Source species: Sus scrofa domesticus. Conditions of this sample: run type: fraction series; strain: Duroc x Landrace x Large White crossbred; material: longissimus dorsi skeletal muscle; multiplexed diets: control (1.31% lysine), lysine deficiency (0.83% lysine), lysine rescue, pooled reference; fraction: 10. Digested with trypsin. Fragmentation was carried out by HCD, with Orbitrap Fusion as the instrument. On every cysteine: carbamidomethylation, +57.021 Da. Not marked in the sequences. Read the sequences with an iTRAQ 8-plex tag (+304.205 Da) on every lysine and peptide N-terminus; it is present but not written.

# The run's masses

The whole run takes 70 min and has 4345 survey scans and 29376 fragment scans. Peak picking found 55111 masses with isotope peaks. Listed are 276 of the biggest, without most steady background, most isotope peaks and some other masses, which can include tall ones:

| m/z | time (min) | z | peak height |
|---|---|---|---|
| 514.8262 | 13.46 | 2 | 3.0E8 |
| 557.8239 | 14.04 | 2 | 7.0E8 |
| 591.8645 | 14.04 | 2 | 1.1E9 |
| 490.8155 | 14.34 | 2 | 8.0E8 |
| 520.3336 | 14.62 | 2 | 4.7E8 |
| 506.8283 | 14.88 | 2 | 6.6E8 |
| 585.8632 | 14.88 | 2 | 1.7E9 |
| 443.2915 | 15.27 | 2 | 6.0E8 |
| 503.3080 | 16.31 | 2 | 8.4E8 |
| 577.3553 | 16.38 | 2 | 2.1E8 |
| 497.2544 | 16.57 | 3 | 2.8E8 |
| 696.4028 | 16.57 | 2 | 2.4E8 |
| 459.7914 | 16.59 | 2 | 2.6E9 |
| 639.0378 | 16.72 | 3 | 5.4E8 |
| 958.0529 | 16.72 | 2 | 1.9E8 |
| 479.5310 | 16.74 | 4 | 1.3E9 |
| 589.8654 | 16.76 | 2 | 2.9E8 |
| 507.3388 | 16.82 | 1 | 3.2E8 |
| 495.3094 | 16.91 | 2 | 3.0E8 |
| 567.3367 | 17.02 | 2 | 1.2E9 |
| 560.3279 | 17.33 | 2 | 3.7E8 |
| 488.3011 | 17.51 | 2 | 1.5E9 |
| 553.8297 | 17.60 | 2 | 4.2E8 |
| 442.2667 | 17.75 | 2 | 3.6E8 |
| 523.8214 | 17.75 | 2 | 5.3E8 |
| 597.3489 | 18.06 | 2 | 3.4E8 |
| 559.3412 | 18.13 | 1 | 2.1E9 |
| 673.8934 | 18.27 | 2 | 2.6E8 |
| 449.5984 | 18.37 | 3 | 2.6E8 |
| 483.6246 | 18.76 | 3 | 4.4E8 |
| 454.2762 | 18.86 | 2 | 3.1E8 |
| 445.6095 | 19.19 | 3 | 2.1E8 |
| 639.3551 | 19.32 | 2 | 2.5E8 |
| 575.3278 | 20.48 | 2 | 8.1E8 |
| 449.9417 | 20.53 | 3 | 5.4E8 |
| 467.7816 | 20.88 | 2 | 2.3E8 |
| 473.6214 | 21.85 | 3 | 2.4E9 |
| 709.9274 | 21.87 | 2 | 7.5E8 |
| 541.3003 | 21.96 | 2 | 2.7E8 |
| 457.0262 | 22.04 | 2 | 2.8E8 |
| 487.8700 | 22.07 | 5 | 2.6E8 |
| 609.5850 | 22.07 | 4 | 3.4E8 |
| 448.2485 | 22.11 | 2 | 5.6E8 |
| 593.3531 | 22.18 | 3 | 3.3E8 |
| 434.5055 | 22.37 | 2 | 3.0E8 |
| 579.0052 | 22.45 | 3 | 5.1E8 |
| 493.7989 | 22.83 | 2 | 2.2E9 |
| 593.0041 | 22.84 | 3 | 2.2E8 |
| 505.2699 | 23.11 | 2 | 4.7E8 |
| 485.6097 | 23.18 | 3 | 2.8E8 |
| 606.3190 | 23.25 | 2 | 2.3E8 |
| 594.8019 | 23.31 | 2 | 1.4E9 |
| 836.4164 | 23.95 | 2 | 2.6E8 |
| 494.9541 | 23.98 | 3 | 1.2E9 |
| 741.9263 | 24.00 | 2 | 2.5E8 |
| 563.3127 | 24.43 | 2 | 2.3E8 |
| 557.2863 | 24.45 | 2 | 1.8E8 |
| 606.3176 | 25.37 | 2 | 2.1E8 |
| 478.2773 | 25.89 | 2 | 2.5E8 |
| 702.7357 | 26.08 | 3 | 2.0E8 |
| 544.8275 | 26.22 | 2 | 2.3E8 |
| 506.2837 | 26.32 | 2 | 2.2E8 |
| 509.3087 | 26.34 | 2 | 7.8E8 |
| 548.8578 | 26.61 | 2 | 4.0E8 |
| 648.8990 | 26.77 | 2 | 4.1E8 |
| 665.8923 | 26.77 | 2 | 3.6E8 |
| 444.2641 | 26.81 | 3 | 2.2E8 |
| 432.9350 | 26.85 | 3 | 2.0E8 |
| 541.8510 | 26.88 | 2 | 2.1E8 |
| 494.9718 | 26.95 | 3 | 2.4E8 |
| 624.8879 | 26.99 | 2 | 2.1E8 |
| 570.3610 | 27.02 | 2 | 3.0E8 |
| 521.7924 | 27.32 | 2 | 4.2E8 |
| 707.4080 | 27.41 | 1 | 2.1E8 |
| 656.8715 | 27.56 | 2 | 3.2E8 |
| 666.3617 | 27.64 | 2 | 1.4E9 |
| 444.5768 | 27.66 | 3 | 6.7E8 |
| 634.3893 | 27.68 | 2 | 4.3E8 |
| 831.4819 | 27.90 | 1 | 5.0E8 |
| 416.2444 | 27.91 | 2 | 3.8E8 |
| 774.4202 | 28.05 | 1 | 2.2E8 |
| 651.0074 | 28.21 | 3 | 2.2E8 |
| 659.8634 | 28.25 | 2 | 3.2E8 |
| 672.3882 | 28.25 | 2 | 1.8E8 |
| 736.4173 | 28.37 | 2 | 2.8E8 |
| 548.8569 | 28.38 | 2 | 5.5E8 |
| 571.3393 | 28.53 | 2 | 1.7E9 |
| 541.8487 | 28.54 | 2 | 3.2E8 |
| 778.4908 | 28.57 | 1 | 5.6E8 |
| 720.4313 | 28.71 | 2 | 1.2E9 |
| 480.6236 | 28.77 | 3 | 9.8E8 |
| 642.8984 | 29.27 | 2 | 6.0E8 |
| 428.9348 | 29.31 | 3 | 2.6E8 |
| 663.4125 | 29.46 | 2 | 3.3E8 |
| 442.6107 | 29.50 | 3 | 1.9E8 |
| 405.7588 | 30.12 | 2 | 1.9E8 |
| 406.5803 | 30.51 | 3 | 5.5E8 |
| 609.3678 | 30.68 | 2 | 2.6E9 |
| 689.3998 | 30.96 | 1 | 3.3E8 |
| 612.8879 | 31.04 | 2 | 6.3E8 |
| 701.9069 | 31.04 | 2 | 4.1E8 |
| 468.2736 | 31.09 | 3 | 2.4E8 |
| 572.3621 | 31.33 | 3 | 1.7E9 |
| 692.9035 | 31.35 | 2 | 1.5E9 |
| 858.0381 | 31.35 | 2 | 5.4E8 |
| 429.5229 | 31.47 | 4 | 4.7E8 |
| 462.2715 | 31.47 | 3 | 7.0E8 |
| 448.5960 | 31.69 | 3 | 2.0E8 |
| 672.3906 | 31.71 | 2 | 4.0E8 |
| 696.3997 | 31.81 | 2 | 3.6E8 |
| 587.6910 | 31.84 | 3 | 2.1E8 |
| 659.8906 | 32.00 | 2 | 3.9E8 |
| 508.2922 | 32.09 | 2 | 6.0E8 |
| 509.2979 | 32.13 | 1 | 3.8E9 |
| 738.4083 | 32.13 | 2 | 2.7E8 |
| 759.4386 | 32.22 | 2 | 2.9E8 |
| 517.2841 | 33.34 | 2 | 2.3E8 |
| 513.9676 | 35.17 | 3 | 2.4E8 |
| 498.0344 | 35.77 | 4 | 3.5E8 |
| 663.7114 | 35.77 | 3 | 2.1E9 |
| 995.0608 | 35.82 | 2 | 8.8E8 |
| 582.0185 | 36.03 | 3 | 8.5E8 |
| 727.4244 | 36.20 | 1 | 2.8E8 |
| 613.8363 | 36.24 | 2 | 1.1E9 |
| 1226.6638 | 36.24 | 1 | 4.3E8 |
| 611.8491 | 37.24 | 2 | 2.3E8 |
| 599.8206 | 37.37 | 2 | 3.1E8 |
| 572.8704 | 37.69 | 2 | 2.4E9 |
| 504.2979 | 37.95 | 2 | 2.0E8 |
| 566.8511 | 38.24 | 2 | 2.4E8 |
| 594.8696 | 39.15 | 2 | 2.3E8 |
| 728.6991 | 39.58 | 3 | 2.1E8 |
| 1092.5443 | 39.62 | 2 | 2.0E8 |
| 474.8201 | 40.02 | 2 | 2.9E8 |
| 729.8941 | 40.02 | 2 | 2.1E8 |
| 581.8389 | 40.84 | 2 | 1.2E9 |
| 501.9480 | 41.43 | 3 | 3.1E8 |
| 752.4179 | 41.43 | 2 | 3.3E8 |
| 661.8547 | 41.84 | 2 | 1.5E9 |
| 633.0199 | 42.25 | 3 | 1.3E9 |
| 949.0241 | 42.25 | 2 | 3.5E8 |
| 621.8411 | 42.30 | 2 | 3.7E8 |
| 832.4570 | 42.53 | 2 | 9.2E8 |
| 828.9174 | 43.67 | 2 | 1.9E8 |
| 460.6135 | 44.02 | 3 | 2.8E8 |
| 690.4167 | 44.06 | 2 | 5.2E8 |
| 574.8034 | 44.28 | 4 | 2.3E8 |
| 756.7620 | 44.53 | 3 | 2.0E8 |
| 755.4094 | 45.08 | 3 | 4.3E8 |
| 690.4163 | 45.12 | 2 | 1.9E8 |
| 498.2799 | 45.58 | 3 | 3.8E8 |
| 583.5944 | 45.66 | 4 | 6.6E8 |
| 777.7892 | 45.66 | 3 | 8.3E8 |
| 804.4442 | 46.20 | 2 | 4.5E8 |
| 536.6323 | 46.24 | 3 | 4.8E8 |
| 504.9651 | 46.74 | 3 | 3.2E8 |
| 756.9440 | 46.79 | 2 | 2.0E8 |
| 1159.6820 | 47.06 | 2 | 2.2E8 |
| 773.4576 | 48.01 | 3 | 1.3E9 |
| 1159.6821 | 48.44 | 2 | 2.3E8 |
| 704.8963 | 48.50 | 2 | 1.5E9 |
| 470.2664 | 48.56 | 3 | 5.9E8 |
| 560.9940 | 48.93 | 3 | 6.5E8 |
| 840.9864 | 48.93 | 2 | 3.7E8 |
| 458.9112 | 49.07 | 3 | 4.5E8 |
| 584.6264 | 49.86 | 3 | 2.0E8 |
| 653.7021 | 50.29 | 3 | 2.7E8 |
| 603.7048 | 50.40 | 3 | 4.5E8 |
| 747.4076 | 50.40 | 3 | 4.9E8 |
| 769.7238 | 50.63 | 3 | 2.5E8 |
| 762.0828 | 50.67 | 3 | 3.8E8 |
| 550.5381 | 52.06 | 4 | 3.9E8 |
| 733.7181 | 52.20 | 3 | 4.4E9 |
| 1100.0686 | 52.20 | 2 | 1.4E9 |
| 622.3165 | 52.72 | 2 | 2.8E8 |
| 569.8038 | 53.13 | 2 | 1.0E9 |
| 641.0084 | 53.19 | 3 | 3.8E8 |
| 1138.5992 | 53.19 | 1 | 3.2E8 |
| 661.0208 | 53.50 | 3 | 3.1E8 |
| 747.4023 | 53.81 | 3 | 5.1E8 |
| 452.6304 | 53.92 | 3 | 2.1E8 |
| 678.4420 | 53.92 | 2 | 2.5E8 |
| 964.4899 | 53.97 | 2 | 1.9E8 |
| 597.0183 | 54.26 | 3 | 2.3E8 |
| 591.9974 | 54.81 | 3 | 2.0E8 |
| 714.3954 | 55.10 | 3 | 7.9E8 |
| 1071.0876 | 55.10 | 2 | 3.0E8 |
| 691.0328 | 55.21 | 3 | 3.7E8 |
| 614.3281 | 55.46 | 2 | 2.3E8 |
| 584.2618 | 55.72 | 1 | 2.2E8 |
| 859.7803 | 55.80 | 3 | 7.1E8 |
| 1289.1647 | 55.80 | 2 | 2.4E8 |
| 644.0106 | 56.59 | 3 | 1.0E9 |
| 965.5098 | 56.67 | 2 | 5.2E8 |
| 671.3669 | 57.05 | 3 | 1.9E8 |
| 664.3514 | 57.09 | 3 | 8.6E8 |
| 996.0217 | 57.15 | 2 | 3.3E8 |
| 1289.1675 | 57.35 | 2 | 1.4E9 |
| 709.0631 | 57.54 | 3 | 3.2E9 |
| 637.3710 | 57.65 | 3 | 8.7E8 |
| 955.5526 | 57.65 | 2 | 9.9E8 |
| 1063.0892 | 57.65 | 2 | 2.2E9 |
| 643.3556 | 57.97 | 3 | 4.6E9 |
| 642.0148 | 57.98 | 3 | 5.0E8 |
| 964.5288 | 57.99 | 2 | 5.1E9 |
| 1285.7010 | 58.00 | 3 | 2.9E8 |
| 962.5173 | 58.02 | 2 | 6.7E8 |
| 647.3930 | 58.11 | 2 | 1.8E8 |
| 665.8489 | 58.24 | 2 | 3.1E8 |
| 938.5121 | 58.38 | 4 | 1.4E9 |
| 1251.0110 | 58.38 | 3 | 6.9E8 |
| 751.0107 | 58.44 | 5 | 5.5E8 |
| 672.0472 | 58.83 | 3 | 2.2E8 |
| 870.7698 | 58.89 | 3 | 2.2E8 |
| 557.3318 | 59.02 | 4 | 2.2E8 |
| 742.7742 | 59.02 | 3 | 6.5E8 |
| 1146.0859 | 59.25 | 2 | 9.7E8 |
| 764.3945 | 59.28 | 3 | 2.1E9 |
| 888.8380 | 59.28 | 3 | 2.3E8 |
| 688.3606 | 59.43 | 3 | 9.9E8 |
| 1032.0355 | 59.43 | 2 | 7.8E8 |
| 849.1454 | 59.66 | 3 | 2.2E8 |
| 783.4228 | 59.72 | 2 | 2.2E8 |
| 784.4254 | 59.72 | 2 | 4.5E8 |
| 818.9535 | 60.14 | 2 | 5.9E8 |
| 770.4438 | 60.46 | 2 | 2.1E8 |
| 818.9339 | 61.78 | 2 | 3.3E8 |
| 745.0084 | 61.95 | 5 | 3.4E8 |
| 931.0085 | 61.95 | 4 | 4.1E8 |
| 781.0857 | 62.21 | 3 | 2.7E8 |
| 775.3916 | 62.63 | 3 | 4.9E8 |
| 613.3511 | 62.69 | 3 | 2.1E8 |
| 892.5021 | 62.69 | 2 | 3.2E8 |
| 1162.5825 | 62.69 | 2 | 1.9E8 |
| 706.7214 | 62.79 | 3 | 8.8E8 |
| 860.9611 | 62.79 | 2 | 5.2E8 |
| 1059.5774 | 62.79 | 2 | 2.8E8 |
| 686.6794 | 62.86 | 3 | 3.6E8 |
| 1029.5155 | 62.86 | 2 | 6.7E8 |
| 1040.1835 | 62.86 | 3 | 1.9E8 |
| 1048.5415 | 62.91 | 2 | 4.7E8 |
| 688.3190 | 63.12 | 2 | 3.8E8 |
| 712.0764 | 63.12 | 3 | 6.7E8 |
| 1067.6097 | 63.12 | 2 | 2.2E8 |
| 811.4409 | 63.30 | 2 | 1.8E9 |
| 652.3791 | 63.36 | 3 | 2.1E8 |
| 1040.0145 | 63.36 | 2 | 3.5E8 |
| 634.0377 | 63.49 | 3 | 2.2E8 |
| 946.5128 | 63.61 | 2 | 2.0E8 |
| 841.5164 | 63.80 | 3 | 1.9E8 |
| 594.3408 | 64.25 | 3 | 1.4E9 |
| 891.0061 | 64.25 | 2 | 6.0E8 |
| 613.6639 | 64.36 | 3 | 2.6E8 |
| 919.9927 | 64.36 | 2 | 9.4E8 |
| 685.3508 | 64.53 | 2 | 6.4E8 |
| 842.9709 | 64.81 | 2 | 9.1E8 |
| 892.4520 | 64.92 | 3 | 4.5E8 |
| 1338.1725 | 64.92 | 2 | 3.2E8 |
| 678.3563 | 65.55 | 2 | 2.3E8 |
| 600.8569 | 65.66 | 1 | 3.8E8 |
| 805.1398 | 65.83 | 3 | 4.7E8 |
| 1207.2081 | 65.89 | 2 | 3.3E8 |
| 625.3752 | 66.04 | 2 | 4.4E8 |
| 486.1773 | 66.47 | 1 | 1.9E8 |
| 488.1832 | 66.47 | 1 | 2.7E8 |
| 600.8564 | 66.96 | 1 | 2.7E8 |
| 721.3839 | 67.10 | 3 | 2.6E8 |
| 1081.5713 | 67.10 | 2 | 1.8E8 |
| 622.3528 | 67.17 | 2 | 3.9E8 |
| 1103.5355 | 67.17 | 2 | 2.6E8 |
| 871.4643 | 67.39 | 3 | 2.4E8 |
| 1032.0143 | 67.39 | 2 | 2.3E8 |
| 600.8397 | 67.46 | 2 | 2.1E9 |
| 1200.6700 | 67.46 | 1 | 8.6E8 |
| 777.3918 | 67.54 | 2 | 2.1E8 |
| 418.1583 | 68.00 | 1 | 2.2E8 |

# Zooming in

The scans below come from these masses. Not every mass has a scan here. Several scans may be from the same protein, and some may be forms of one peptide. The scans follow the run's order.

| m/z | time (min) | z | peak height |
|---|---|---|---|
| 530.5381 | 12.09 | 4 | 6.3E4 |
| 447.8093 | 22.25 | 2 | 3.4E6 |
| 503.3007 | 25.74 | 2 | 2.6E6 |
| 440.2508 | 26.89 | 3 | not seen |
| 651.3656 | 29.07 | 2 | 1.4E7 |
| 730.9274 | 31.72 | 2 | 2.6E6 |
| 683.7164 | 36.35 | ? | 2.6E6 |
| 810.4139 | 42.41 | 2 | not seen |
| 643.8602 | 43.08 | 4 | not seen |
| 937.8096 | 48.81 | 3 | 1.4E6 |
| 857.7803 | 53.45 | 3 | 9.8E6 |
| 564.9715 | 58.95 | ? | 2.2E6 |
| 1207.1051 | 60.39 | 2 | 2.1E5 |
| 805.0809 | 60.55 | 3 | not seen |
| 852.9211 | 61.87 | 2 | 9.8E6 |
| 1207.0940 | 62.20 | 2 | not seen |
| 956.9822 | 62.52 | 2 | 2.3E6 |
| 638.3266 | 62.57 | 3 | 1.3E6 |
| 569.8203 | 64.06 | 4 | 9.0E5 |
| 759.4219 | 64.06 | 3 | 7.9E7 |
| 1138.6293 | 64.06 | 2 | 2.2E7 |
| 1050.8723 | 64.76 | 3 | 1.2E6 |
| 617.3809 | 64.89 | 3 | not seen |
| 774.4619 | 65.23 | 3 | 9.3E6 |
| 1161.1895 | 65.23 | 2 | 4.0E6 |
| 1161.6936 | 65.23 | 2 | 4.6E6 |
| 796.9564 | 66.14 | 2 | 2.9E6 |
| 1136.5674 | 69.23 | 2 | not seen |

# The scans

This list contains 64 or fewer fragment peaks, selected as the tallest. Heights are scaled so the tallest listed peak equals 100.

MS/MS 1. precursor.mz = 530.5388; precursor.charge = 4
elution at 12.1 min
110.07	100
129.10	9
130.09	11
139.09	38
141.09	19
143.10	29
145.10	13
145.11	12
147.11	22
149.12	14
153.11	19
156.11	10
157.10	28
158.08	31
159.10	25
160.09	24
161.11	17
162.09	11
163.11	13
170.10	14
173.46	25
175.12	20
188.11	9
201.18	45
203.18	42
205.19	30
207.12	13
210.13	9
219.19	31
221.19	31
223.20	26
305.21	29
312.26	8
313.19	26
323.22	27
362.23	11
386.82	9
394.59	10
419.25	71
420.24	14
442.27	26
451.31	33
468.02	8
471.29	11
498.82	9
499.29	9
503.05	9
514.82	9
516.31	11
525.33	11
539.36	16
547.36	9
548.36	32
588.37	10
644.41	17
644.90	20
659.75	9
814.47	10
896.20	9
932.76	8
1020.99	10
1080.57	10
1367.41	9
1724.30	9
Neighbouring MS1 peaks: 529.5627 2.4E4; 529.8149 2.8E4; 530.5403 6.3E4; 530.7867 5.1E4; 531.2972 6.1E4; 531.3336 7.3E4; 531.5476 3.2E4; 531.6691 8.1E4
Ion assignments: nothing assigned
Putative peptide: unidentified

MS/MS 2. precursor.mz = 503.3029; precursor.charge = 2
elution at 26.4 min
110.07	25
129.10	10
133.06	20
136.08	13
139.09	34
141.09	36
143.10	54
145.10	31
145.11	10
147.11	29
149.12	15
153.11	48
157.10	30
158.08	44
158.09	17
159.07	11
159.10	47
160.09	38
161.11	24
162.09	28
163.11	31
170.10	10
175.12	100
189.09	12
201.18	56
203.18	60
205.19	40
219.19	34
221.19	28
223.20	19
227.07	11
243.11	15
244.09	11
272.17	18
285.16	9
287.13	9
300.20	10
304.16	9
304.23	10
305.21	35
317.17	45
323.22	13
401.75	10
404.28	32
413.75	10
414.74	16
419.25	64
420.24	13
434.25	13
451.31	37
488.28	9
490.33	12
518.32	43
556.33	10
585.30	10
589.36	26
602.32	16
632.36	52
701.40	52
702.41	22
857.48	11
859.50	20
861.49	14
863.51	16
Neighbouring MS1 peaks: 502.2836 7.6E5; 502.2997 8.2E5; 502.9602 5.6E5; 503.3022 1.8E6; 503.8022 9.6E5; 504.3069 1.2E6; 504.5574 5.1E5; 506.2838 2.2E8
Ion assignments: 175.12 = y1+, 304.16 = y2+, 488.28 = y4+, 419.25 = b2+, 518.32 = b3+, 589.36 = b4+, 158.09 = y1-NH3+, 287.13 = y2-NH3+, 490.33 = a3+
Putative peptide: GGVALER [leaning, 75%]

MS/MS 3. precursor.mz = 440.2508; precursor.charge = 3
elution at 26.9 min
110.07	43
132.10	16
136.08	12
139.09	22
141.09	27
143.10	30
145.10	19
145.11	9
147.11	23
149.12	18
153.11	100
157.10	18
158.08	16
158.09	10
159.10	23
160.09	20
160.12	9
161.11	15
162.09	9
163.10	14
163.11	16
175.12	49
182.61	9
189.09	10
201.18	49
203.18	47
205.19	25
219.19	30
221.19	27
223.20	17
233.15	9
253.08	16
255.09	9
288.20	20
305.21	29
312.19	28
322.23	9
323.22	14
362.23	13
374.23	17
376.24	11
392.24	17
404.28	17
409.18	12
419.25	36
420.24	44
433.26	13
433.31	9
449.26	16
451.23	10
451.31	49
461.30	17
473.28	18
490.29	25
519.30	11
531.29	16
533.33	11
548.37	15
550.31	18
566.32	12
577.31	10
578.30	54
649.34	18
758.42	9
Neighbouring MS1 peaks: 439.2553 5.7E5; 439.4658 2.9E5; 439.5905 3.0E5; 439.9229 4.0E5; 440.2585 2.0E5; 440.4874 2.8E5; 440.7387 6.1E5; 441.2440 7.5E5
Ion assignments: 175.12 = y1+, 288.20 = y2+, 531.29 = y4+, 758.42 = y6+, 433.26 = b1+, 490.29 = b2+, 158.09 = y1-NH3+, 533.33 = a3+
Putative peptide: QGANINEIR [fairly confident, 90%]

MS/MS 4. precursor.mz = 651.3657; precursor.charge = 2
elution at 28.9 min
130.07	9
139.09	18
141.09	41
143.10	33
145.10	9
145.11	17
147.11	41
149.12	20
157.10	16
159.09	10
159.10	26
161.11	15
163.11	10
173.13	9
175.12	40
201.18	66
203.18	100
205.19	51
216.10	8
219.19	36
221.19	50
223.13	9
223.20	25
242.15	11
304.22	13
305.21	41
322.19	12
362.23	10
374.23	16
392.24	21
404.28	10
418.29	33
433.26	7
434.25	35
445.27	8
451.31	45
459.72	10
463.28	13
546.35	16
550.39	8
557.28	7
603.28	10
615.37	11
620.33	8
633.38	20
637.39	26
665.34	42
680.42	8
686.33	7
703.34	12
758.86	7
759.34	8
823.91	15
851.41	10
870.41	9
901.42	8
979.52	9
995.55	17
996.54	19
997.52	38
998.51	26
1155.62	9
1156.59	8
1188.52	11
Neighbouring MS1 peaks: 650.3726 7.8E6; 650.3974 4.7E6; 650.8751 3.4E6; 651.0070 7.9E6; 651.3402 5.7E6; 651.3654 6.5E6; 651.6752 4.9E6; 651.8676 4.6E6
Ion assignments: nothing assigned
Putative peptide: no confident match

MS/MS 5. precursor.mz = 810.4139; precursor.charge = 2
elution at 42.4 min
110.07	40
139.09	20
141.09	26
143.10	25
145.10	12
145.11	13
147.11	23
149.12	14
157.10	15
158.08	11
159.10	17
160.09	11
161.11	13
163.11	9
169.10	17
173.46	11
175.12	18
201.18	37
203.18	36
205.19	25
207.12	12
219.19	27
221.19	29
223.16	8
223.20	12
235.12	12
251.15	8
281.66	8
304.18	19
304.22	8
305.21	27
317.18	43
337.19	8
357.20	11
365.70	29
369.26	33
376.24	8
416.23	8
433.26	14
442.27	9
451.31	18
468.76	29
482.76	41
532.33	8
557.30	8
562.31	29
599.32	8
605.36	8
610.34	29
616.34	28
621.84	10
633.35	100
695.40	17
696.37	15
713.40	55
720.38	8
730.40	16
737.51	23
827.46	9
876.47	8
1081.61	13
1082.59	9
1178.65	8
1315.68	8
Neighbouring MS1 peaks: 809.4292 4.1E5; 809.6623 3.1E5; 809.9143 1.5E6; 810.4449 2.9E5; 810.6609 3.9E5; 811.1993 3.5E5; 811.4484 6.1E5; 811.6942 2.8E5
Ion assignments: nothing assigned
Putative peptide: unidentified

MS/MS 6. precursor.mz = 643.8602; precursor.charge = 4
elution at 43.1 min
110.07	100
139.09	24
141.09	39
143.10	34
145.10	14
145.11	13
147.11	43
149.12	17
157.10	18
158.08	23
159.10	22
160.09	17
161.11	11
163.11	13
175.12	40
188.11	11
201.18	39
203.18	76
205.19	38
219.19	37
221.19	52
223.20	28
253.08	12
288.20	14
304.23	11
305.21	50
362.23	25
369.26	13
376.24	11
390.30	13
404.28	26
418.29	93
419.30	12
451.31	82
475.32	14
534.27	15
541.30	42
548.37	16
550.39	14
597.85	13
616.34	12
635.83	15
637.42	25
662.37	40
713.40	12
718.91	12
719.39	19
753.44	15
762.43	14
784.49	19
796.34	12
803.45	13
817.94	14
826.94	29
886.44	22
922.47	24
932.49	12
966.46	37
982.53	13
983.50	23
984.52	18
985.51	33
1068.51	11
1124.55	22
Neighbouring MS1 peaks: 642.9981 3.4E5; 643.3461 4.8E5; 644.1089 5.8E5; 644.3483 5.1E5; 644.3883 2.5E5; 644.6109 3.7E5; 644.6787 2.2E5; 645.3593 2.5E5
Ion assignments: nothing assigned
Putative peptide: none found

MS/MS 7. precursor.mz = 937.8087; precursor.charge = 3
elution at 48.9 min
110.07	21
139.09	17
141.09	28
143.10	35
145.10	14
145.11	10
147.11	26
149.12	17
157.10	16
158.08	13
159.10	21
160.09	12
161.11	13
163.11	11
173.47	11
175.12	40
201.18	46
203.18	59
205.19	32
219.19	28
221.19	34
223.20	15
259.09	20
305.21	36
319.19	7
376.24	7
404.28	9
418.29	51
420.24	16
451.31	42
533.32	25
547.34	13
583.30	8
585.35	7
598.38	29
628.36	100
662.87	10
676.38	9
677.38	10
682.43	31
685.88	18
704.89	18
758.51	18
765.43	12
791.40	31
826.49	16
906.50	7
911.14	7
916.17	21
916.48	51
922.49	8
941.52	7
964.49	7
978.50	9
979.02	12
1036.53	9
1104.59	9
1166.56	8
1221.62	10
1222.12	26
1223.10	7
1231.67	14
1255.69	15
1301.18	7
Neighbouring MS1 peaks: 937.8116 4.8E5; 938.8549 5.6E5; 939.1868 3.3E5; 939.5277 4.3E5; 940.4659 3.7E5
Ion assignments: 175.12 = y1+, 682.43 = y6+, 1255.69 = y12+, 628.36 = y12++, 685.88 = y13++, 418.29 = b1+, 547.34 = b2+, 676.38 = b3+, 791.40 = b4+, 677.38 = b3+ isotope
Putative peptide: LEEDINSSM(+15.99)TN(+0.98)STAASRPPVTLR isolated at M+1 [tentative, 60%]

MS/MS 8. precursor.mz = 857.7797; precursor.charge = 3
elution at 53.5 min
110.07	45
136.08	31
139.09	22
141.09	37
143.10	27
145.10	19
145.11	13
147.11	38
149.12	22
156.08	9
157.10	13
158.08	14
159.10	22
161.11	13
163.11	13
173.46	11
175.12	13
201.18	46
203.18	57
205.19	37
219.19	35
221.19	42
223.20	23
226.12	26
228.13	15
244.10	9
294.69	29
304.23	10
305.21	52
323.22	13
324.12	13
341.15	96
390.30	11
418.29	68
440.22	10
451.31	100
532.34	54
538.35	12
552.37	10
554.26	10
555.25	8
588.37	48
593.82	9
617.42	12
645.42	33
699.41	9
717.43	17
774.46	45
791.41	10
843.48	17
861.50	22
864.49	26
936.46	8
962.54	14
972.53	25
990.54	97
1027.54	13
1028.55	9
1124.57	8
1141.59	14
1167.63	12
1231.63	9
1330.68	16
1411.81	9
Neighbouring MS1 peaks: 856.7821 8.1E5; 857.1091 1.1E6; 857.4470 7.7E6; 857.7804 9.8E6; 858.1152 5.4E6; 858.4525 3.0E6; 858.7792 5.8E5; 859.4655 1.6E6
Ion assignments: 451.31 = y1+, 588.37 = y2+, 294.69 = y2++, 717.43 = y3+, 864.49 = y4+, 1027.54 = y5+, 1141.59 = y6+, 418.29 = b1+, 532.34 = b2+, 645.42 = b3+, 774.46 = b4+, 861.50 = b5+, 990.54 = b6+, 1330.68 = b9+, 699.41 = y3-H2O+, 1124.57 = y6-NH3+, 843.48 = b5-H2O+, 972.53 = b6-H2O+, 390.30 = a1+, 617.42 = a3+, 962.54 = a6+, 226.12 = internal PQ, 228.13 = internal NL, 341.15 = internal PQD, 110.07 = H immonium, 136.08 = Y immonium
Putative peptide: INLESEPQDVNYFEHK isolated at M+1 [confident, 99%]

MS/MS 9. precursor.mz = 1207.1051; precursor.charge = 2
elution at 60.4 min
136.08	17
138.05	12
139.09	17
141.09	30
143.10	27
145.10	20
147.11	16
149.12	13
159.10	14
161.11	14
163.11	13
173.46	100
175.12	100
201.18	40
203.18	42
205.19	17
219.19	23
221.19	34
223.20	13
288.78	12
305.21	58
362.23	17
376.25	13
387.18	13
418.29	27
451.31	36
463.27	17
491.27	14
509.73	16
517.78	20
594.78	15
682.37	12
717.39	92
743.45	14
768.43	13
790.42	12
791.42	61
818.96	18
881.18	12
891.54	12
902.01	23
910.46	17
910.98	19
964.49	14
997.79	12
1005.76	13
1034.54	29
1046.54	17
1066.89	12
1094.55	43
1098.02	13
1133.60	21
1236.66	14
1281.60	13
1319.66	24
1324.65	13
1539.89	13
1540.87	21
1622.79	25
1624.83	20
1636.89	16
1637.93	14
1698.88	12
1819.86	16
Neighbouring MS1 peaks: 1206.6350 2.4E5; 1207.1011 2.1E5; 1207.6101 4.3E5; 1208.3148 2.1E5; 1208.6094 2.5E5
Ion assignments: 175.12 = y1+, 717.39 = y6+, 1094.55 = y9+, 1622.79 = y15+, 362.23 = b1+, 463.27 = b2+, 791.42 = b6+, 1034.54 = b9+, 1133.60 = b10+, 1319.66 = b12+, 1819.86 = y17-NH3+, 136.08 = Y immonium
Putative peptide: GTGGVDTAAVADVYDISNIDR [fairly confident, 90%]

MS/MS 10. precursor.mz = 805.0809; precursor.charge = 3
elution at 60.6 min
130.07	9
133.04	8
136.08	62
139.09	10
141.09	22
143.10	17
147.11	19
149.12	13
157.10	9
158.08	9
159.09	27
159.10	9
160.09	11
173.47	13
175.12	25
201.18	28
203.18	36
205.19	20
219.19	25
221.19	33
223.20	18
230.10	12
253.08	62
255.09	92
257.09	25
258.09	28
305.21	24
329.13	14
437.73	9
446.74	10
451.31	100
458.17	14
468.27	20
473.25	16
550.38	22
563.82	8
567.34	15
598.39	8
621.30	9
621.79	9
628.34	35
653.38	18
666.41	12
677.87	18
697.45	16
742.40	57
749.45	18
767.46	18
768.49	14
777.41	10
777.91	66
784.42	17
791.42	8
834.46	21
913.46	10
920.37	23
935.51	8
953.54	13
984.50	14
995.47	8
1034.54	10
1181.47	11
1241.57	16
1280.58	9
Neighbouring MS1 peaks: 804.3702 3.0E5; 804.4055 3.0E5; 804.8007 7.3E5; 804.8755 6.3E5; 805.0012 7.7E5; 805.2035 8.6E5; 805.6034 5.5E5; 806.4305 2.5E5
The same neutral mass as scan 9, at another charge and at about the same time. The peaks in common include scan 9's b6+, b9+ and y1+.
Ion assignments: 175.12 = y1+, 995.47 = y8+, 791.42 = b6+, 1034.54 = b9+, 136.08 = Y immonium
Putative peptide: GTGGVDTAAVADVYDISNIDR [tentative, 60%]

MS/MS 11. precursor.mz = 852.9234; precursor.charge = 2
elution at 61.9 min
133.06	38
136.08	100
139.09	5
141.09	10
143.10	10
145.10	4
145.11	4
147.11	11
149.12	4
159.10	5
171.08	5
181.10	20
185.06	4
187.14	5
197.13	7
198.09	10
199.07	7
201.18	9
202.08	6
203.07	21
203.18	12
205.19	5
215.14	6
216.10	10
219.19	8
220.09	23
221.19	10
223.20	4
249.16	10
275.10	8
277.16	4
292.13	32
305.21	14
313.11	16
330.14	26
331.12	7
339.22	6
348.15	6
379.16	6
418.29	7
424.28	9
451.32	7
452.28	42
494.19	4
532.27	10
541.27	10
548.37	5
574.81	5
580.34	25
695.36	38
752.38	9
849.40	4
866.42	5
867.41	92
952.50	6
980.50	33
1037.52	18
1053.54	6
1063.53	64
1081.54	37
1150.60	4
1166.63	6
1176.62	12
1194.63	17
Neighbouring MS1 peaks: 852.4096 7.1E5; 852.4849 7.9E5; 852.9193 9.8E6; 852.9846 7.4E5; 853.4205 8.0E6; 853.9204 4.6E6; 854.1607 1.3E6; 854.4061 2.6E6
Ion assignments: 133.06 = y1+, 220.09 = y2+, 348.15 = y3+, 452.28 = b1+, 580.34 = b2+, 695.36 = b3+, 752.38 = b4+, 867.41 = b5+, 980.50 = b6+, 1081.54 = b7+, 1194.63 = b8+, 202.08 = y2-H2O+, 203.07 = y2-NH3+, 330.14 = y3-H2O+, 331.12 = y3-NH3+, 494.19 = y4-NH3+, 849.40 = b5-H2O+, 1063.53 = b7-H2O+, 1176.62 = b8-H2O+, 424.28 = a1+, 952.50 = a6+, 1053.54 = a7+, 1166.63 = a8+, 187.14 = internal LT-CO, 197.13 = internal LT-H2O, 198.09 = internal QS-H2O, 215.14 = internal LT, 216.10 = internal QS, 249.16 = internal LY-CO, 277.16 = internal LY, 292.13 = internal YQ, 379.16 = internal YQS, 136.08 = Y immonium
Putative peptide: FQDGDLTLYQSN [confident, 99%]

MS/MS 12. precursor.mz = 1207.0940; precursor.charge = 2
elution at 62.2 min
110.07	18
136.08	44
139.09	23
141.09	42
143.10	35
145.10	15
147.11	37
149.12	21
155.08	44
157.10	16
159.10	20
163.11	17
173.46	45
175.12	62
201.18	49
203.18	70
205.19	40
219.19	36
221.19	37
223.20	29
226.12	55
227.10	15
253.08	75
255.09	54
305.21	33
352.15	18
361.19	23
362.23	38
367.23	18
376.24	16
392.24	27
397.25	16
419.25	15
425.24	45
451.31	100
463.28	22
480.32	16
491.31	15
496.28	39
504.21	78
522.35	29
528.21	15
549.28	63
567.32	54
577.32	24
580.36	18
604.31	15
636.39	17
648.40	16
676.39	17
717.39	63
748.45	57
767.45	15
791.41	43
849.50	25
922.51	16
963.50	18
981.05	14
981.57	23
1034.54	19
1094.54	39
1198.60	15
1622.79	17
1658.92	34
The same precursor as scan 9, but 2 min later. Recurring here: that scan's b1+, b2+, b6+, b9+, y1+, y6+, y9+ and y15+.
Ion assignments: 175.12 = y1+, 604.31 = y5+, 717.39 = y6+, 1094.54 = y9+, 1622.79 = y15+, 362.23 = b1+, 463.28 = b2+, 577.32 = b4+, 676.39 = b5+, 791.41 = b6+, 963.50 = b8+, 1034.54 = b9+, 648.40 = a5+, 1198.60 = precursor-NH3++, 136.08 = Y immonium
Putative peptide: GTGGVDTAAVADVYDISNIDR [fairly confident, 90%]

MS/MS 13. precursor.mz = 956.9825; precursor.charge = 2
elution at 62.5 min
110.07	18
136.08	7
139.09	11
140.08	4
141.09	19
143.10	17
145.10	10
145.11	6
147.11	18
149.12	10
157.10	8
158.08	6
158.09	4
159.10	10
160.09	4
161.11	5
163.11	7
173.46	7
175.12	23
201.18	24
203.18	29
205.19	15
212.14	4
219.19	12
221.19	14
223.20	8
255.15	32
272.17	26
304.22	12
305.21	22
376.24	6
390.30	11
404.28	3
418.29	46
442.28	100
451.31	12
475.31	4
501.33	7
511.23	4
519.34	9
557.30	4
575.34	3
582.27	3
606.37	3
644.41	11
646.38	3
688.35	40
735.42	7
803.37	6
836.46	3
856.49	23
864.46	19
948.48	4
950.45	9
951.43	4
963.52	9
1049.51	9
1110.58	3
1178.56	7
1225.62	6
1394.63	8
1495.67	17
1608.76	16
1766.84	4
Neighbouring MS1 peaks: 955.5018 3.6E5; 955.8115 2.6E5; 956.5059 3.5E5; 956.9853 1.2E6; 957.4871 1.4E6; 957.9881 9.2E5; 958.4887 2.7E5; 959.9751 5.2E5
Ion assignments: 175.12 = y1+, 272.17 = y2+, 442.28 = y4+, 557.30 = y5+, 688.35 = y6+, 803.37 = y7+, 950.45 = y8+, 1049.51 = y9+, 1178.56 = y10+, 1394.63 = y12+, 1495.67 = y13+, 418.29 = b1+, 519.34 = b2+, 606.37 = b3+, 735.42 = b4+, 864.46 = b5+, 963.52 = b6+, 1110.58 = b7+, 1225.62 = b8+, 158.09 = y1-NH3+, 255.15 = y2-NH3+, 501.33 = b2-H2O+, 390.30 = a1+, 836.46 = a5+, 948.48 = precursor-NH3++
Putative peptide: LTSEEVFDMDGIPR [confident, 99%]

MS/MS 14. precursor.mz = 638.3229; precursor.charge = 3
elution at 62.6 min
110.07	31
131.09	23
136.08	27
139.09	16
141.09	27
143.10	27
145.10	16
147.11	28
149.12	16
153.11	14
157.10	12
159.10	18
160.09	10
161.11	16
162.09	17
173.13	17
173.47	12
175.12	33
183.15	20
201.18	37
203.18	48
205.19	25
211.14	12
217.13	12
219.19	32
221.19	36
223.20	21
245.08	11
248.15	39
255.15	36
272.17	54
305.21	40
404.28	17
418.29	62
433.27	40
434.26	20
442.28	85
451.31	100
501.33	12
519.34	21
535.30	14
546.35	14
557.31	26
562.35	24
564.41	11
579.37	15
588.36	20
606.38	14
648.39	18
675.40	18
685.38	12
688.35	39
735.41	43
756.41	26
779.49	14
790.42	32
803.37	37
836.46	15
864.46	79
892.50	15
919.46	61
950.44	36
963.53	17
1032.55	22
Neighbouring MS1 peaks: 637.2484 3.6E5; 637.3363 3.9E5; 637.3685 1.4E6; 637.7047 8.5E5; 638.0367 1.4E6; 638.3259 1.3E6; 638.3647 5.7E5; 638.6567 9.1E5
The same neutral mass as scan 13, in a different charge state and at about the same time. Recurring here: scan 13's b6+, y1+, y2+, y4+, y5+, y6+, y7+ and y8+.
Ion assignments: 175.12 = y1+, 272.17 = y2+, 442.28 = y4+, 557.31 = y5+, 688.35 = y6+, 803.37 = y7+, 950.44 = y8+, 418.29 = b1+, 519.34 = b2+, 606.38 = b3+, 735.41 = b4+, 864.46 = b5+, 963.53 = b6+, 255.15 = y2-NH3+, 501.33 = b2-H2O+, 588.36 = b3-H2O+, 836.46 = a5+
Putative peptide: LTSEEVFDMDGIPR [confident, 99%]
Likely also present: QLEDELVSLQK, 3+, precursor 637.37. Ions: 546.35 = b2+, 579.37 = y2+, 675.40 = b3+, 779.49 = y4+, 790.42 = b4+, 919.46 = b5+, 1032.55 = b6+

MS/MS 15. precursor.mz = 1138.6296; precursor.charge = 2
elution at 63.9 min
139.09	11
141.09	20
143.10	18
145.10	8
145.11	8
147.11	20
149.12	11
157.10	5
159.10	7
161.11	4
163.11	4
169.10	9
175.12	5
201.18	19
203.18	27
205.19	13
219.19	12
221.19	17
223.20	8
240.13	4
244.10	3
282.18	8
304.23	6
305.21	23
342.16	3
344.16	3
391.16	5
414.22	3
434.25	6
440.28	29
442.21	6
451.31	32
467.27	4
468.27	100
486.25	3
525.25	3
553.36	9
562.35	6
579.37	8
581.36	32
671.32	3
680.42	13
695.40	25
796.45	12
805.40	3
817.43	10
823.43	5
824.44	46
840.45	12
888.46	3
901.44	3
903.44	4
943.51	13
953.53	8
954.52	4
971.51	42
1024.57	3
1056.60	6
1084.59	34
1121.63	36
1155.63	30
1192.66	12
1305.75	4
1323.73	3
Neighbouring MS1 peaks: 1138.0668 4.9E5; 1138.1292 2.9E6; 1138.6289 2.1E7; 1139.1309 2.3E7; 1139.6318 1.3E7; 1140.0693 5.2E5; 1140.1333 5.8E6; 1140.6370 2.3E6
Ion assignments: 451.31 = y1+, 579.37 = y2+, 680.42 = y3+, 840.45 = y4+, 953.53 = y5+, 1024.57 = y6+, 1121.63 = y7+, 1192.66 = y8+, 1305.75 = y9+, 468.27 = b1+, 581.36 = b2+, 695.40 = b3+, 824.44 = b4+, 971.51 = b5+, 1084.59 = b6+, 1155.63 = b7+, 1323.73 = b9+, 562.35 = y2-NH3+, 823.43 = y4-NH3+, 440.28 = a1+, 553.36 = a2+, 796.45 = a4+, 943.51 = a5+, 1056.60 = a6+, 169.10 = internal AP, 240.13 = internal APA, 282.18 = internal LAP, 391.16 = internal NEF, 671.32 = internal PALCTQ
Putative peptide: YINEFLAPALCTQK [confident, 99%]

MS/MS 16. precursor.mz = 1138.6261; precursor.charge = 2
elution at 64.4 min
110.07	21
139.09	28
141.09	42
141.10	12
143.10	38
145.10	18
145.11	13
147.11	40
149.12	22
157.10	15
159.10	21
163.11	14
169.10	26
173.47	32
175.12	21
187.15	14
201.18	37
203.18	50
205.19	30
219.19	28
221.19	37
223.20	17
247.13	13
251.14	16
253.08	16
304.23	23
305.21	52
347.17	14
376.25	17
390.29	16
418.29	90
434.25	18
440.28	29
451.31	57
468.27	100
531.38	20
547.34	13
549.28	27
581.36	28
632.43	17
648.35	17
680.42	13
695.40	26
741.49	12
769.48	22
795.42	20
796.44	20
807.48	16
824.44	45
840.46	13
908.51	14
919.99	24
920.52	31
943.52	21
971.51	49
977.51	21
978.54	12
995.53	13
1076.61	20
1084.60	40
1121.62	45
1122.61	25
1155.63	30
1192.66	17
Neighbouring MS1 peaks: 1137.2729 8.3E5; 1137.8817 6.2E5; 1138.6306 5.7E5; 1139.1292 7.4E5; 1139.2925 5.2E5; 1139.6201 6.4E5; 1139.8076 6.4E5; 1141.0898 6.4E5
Same precursor as scan 15 and at about the same time. Recurring here: scan 15's b5+, b6+, b7+, y1+, y3+, y4+, y7+ and y8+.
Ion assignments: 451.31 = y1+, 680.42 = y3+, 840.46 = y4+, 1121.62 = y7+, 1192.66 = y8+, 468.27 = b1+, 581.36 = b2+, 695.40 = b3+, 824.44 = b4+, 971.51 = b5+, 1084.60 = b6+, 1155.63 = b7+, 440.28 = a1+, 796.44 = a4+, 943.52 = a5+
Putative peptide: YINEFLAPALCTQK [confident, 99%]

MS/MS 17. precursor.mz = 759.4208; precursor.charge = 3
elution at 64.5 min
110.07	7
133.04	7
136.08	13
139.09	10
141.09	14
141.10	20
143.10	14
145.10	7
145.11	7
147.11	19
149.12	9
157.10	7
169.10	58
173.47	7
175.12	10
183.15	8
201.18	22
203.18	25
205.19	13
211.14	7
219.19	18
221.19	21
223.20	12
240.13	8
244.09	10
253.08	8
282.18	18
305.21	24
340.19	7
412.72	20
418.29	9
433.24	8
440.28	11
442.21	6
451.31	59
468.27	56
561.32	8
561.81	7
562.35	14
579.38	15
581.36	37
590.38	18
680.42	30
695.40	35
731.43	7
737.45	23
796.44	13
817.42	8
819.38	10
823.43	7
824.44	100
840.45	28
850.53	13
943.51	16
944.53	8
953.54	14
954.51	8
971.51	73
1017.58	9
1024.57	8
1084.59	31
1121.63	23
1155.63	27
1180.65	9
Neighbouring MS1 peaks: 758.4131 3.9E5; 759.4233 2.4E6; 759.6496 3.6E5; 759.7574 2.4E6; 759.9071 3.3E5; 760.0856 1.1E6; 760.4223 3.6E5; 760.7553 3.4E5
The same neutral mass as scan 16, in a different charge state and at about the same time. Recurring here: that scan's b4+, b5+, b6+, b7+, y1+, y3+, y4+ and y7+.
Ion assignments: 451.31 = y1+, 579.38 = y2+, 680.42 = y3+, 840.45 = y4+, 953.54 = y5+, 1024.57 = y6+, 1121.63 = y7+, 561.32 = y7++, 468.27 = b1+, 581.36 = b2+, 695.40 = b3+, 824.44 = b4+, 971.51 = b5+, 1084.59 = b6+, 1155.63 = b7+, 562.35 = y2-NH3+, 823.43 = y4-NH3+, 440.28 = a1+, 796.44 = a4+, 943.51 = a5+, 141.10 = internal AP-CO, 169.10 = internal AP, 240.13 = internal APA, 282.18 = internal LAP, 133.04 = C(cam) immonium, 136.08 = Y immonium
Putative peptide: YINEFLAPALCTQK [confident, 99%]

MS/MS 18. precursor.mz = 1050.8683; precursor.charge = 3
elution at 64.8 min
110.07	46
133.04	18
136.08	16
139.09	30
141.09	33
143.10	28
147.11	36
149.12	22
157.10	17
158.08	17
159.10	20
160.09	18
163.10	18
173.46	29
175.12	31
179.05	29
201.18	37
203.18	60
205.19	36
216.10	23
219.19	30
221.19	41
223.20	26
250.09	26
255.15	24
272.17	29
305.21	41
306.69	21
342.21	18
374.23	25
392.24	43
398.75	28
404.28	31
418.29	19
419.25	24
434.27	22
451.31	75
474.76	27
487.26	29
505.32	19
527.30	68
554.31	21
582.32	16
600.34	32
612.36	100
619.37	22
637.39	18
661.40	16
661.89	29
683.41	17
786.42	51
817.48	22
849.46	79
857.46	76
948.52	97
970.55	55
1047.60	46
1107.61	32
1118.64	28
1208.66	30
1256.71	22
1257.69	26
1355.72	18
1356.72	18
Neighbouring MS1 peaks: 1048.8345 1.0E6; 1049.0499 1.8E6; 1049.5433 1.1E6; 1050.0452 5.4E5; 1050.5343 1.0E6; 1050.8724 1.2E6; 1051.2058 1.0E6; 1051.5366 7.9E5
Ion assignments: 175.12 = y1+, 272.17 = y2+, 487.26 = y4+, 600.34 = y5+, 786.42 = y6+, 857.46 = y7+, 970.55 = y8+, 1107.61 = y9+, 554.31 = y9++, 1208.66 = y10+, 1355.72 = y11+, 505.32 = b2+, 619.37 = b3+, 849.46 = b5+, 948.52 = b6+, 1047.60 = b7+, 1118.64 = b8+, 255.15 = y2-NH3+, 110.07 = H immonium, 133.04 = C(cam) immonium, 1356.72 = y11+ isotope
Putative peptide: SINTEVVACSVDSQFTHLAWINTPR isolated at M+1 [confident, 98%]

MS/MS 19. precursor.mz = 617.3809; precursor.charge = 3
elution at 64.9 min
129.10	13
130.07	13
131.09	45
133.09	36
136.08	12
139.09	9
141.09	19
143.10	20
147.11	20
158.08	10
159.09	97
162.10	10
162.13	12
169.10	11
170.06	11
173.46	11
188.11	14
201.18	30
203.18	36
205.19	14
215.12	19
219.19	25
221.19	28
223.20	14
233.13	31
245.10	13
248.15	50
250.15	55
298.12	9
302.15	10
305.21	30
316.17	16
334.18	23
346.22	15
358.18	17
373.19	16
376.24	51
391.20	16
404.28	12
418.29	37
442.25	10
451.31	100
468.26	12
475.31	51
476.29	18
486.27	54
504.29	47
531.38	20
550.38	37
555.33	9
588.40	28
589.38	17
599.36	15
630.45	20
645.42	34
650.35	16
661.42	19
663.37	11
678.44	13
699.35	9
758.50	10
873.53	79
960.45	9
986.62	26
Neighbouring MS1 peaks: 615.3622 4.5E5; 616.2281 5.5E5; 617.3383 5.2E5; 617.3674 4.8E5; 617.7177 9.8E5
Ion assignments: 451.31 = y1+, 550.38 = y2+, 678.44 = y3+, 376.24 = b1+, 475.31 = b2+, 588.40 = b3+, 645.42 = b4+, 758.50 = b5+, 873.53 = b6+, 986.62 = b7+, 661.42 = y3-NH3+, 159.09 = W immonium
Putative peptide: AVLGLDLWQVK [confident, 99%]

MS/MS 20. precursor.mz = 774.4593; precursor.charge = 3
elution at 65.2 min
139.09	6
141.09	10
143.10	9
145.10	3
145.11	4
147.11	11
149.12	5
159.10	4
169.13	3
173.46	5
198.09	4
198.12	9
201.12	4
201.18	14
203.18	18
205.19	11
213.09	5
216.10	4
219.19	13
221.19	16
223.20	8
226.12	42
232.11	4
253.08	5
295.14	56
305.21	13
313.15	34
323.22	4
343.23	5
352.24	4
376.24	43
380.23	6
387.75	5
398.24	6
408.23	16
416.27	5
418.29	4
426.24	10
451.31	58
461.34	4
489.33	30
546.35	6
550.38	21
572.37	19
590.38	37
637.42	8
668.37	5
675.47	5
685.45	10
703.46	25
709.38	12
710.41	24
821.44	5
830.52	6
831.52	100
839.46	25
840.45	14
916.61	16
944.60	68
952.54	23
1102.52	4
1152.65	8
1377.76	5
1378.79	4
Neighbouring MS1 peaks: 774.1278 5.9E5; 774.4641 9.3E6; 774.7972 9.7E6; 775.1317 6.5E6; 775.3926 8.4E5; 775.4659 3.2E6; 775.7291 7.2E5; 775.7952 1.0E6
Ion assignments: 451.31 = y1+, 550.38 = y2+, 710.41 = y3+, 839.46 = y4+, 952.54 = y5+, 1152.65 = y7+, 1377.76 = y9+, 376.24 = b1+, 489.33 = b2+, 590.38 = b3+, 703.46 = b4+, 831.52 = b6+, 944.60 = b7+, 821.44 = y4-H2O+, 572.37 = b3-H2O+, 685.45 = b4-H2O+, 461.34 = a2+, 675.47 = a4+, 916.61 = a7+, 198.12 = internal PQ-CO, 216.10 = internal QS, 226.12 = internal PQ, 295.14 = internal PQS-H2O, 313.15 = internal PQS, 426.24 = internal IPQS
Putative peptide: AITIAGIPQSIIECVK [confident, 99%]

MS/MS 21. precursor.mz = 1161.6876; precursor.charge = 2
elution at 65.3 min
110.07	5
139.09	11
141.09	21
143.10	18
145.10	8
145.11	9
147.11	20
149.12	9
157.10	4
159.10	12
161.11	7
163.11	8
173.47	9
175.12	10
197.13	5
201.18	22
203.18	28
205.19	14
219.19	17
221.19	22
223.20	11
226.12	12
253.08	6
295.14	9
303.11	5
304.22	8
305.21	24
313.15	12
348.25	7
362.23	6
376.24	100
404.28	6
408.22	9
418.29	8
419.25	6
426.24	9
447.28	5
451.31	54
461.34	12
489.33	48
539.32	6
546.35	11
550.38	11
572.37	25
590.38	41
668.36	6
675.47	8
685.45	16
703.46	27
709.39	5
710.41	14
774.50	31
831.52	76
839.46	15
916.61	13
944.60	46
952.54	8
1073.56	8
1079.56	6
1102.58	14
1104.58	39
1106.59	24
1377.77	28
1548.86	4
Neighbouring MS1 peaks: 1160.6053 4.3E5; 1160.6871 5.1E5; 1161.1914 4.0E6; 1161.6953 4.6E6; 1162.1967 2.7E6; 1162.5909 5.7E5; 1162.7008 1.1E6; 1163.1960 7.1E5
Ion assignments: 451.31 = y1+, 550.38 = y2+, 710.41 = y3+, 839.46 = y4+, 952.54 = y5+, 1377.77 = y9+, 376.24 = b1+, 489.33 = b2+, 590.38 = b3+, 703.46 = b4+, 774.50 = b5+, 831.52 = b6+, 944.60 = b7+, 572.37 = b3-H2O+, 685.45 = b4-H2O+, 348.25 = a1+, 461.34 = a2+, 675.47 = a4+, 916.61 = a7+, 226.12 = internal PQ, 295.14 = internal PQS-H2O, 313.15 = internal PQS, 426.24 = internal IPQS
Putative peptide: AITIAGIPQSIIECVK isolated at M+1 [confident, 99%]

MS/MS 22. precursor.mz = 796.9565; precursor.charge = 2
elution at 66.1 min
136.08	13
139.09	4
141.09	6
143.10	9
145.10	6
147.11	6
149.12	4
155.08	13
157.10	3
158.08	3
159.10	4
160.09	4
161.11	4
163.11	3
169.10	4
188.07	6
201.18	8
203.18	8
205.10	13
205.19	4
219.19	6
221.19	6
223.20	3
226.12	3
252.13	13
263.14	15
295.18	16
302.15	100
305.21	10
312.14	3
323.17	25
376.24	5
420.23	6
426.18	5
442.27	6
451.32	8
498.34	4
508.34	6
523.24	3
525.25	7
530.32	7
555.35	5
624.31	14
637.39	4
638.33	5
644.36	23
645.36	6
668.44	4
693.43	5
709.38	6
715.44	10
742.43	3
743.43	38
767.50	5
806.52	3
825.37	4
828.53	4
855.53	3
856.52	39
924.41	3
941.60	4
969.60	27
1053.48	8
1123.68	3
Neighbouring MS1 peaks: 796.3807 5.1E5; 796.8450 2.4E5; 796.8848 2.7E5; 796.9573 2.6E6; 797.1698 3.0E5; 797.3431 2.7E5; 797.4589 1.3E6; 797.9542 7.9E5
Ion assignments: 205.10 = y1+, 302.15 = y2+, 624.31 = y6+, 530.32 = b2+, 644.36 = b3+, 743.43 = b4+, 856.52 = b5+, 969.60 = b6+, 1123.68 = b8+, 715.44 = a4+, 828.53 = a5+, 941.60 = a6+, 155.08 = internal PG, 169.10 = internal PA, 226.12 = internal GPA, 252.13 = internal PGP, 323.17 = internal PGPA
Putative peptide: PQNVILPGPAPW [confident, 99%]

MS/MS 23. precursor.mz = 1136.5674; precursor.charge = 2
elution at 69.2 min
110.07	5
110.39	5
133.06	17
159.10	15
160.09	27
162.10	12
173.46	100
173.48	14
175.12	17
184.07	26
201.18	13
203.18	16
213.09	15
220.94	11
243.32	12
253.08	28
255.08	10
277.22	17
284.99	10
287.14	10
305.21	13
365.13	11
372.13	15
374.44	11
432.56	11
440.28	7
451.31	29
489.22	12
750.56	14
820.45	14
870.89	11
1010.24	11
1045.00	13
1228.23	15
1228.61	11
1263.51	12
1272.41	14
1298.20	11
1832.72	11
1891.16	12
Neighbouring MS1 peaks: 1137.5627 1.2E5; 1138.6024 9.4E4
Ion assignments: nothing assigned
Putative peptide: none found

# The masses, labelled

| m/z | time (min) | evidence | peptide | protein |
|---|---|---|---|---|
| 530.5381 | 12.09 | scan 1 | unlabelled | - |
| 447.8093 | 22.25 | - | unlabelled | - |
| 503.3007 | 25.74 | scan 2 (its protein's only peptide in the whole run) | GGVALER (uncertain) | GARNL3, if the peptide is right (rests on one peptide) |
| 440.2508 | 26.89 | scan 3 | QGANINEIR | PCBP1 |
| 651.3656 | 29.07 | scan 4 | unlabelled | - |
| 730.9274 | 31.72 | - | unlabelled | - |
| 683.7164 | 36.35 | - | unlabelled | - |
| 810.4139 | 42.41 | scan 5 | unlabelled | - |
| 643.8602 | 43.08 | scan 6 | unlabelled | - |
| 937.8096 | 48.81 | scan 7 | LEEDINSSM(+15.99)TN(+0.98)STAASRPPVTLR isolated at M+1 (uncertain) | PCBP1, if the peptide is right |
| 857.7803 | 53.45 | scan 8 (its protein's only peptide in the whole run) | INLESEPQDVNYFEHK isolated at M+1 | PDLIM3 (rests on one peptide) |
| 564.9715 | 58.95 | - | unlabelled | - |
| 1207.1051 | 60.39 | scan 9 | GTGGVDTAAVADVYDISNIDR | CKMT2 |
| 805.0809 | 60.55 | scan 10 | GTGGVDTAAVADVYDISNIDR (uncertain) | CKMT2, if the peptide is right |
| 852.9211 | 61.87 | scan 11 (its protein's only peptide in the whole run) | FQDGDLTLYQSN | GSTP1 (rests on one peptide) |
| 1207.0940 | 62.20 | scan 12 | GTGGVDTAAVADVYDISNIDR | CKMT2 |
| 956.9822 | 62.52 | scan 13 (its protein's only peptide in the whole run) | LTSEEVFDMDGIPR | Serine/threonine-protein phosphatase (A0A4X1T2B5) (rests on one peptide) |
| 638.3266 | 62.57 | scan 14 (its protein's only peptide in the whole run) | LTSEEVFDMDGIPR | Serine/threonine-protein phosphatase (A0A4X1T2B5) (rests on one peptide) |
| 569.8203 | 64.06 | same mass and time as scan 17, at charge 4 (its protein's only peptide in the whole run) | YINEFLAPALCTQK | phosphopyruvate hydratase (A0A4X1W8R1) (rests on one peptide) |
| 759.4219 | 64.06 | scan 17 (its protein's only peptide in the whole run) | YINEFLAPALCTQK | phosphopyruvate hydratase (A0A4X1W8R1) (rests on one peptide) |
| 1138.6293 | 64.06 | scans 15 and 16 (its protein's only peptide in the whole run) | YINEFLAPALCTQK | phosphopyruvate hydratase (A0A4X1W8R1) (rests on one peptide) |
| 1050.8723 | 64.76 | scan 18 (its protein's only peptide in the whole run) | SINTEVVACSVDSQFTHLAWINTPR isolated at M+1 | PRDX4 (rests on one peptide) |
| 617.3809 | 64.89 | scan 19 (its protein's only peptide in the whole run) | AVLGLDLWQVK | CALR (rests on one peptide) |
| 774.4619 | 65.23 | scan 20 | AITIAGIPQSIIECVK | a variant or close relative of PCBP1 |
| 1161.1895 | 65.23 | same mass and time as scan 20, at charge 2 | AITIAGIPQSIIECVK | a variant or close relative of PCBP1 |
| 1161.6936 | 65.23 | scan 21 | AITIAGIPQSIIECVK isolated at M+1 | a variant or close relative of PCBP1 |
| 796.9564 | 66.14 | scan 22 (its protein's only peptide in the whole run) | PQNVILPGPAPW | PDLIM3 (rests on one peptide) |
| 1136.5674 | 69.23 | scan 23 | unlabelled | - |

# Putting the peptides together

- Scans 3, 20 and 21: 2 peptides of Poly(rC) binding protein 1 (PCBP1, A0A8D1RAQ4) or of its close relatives. Scan 7 may belong here too.
- Scans 8 and 22: 2 peptides of PDZ and LIM domain protein 3 (PDLIM3, Q6QGC0). These scans cover residues 2-13 and 103-118 of its 365 residues.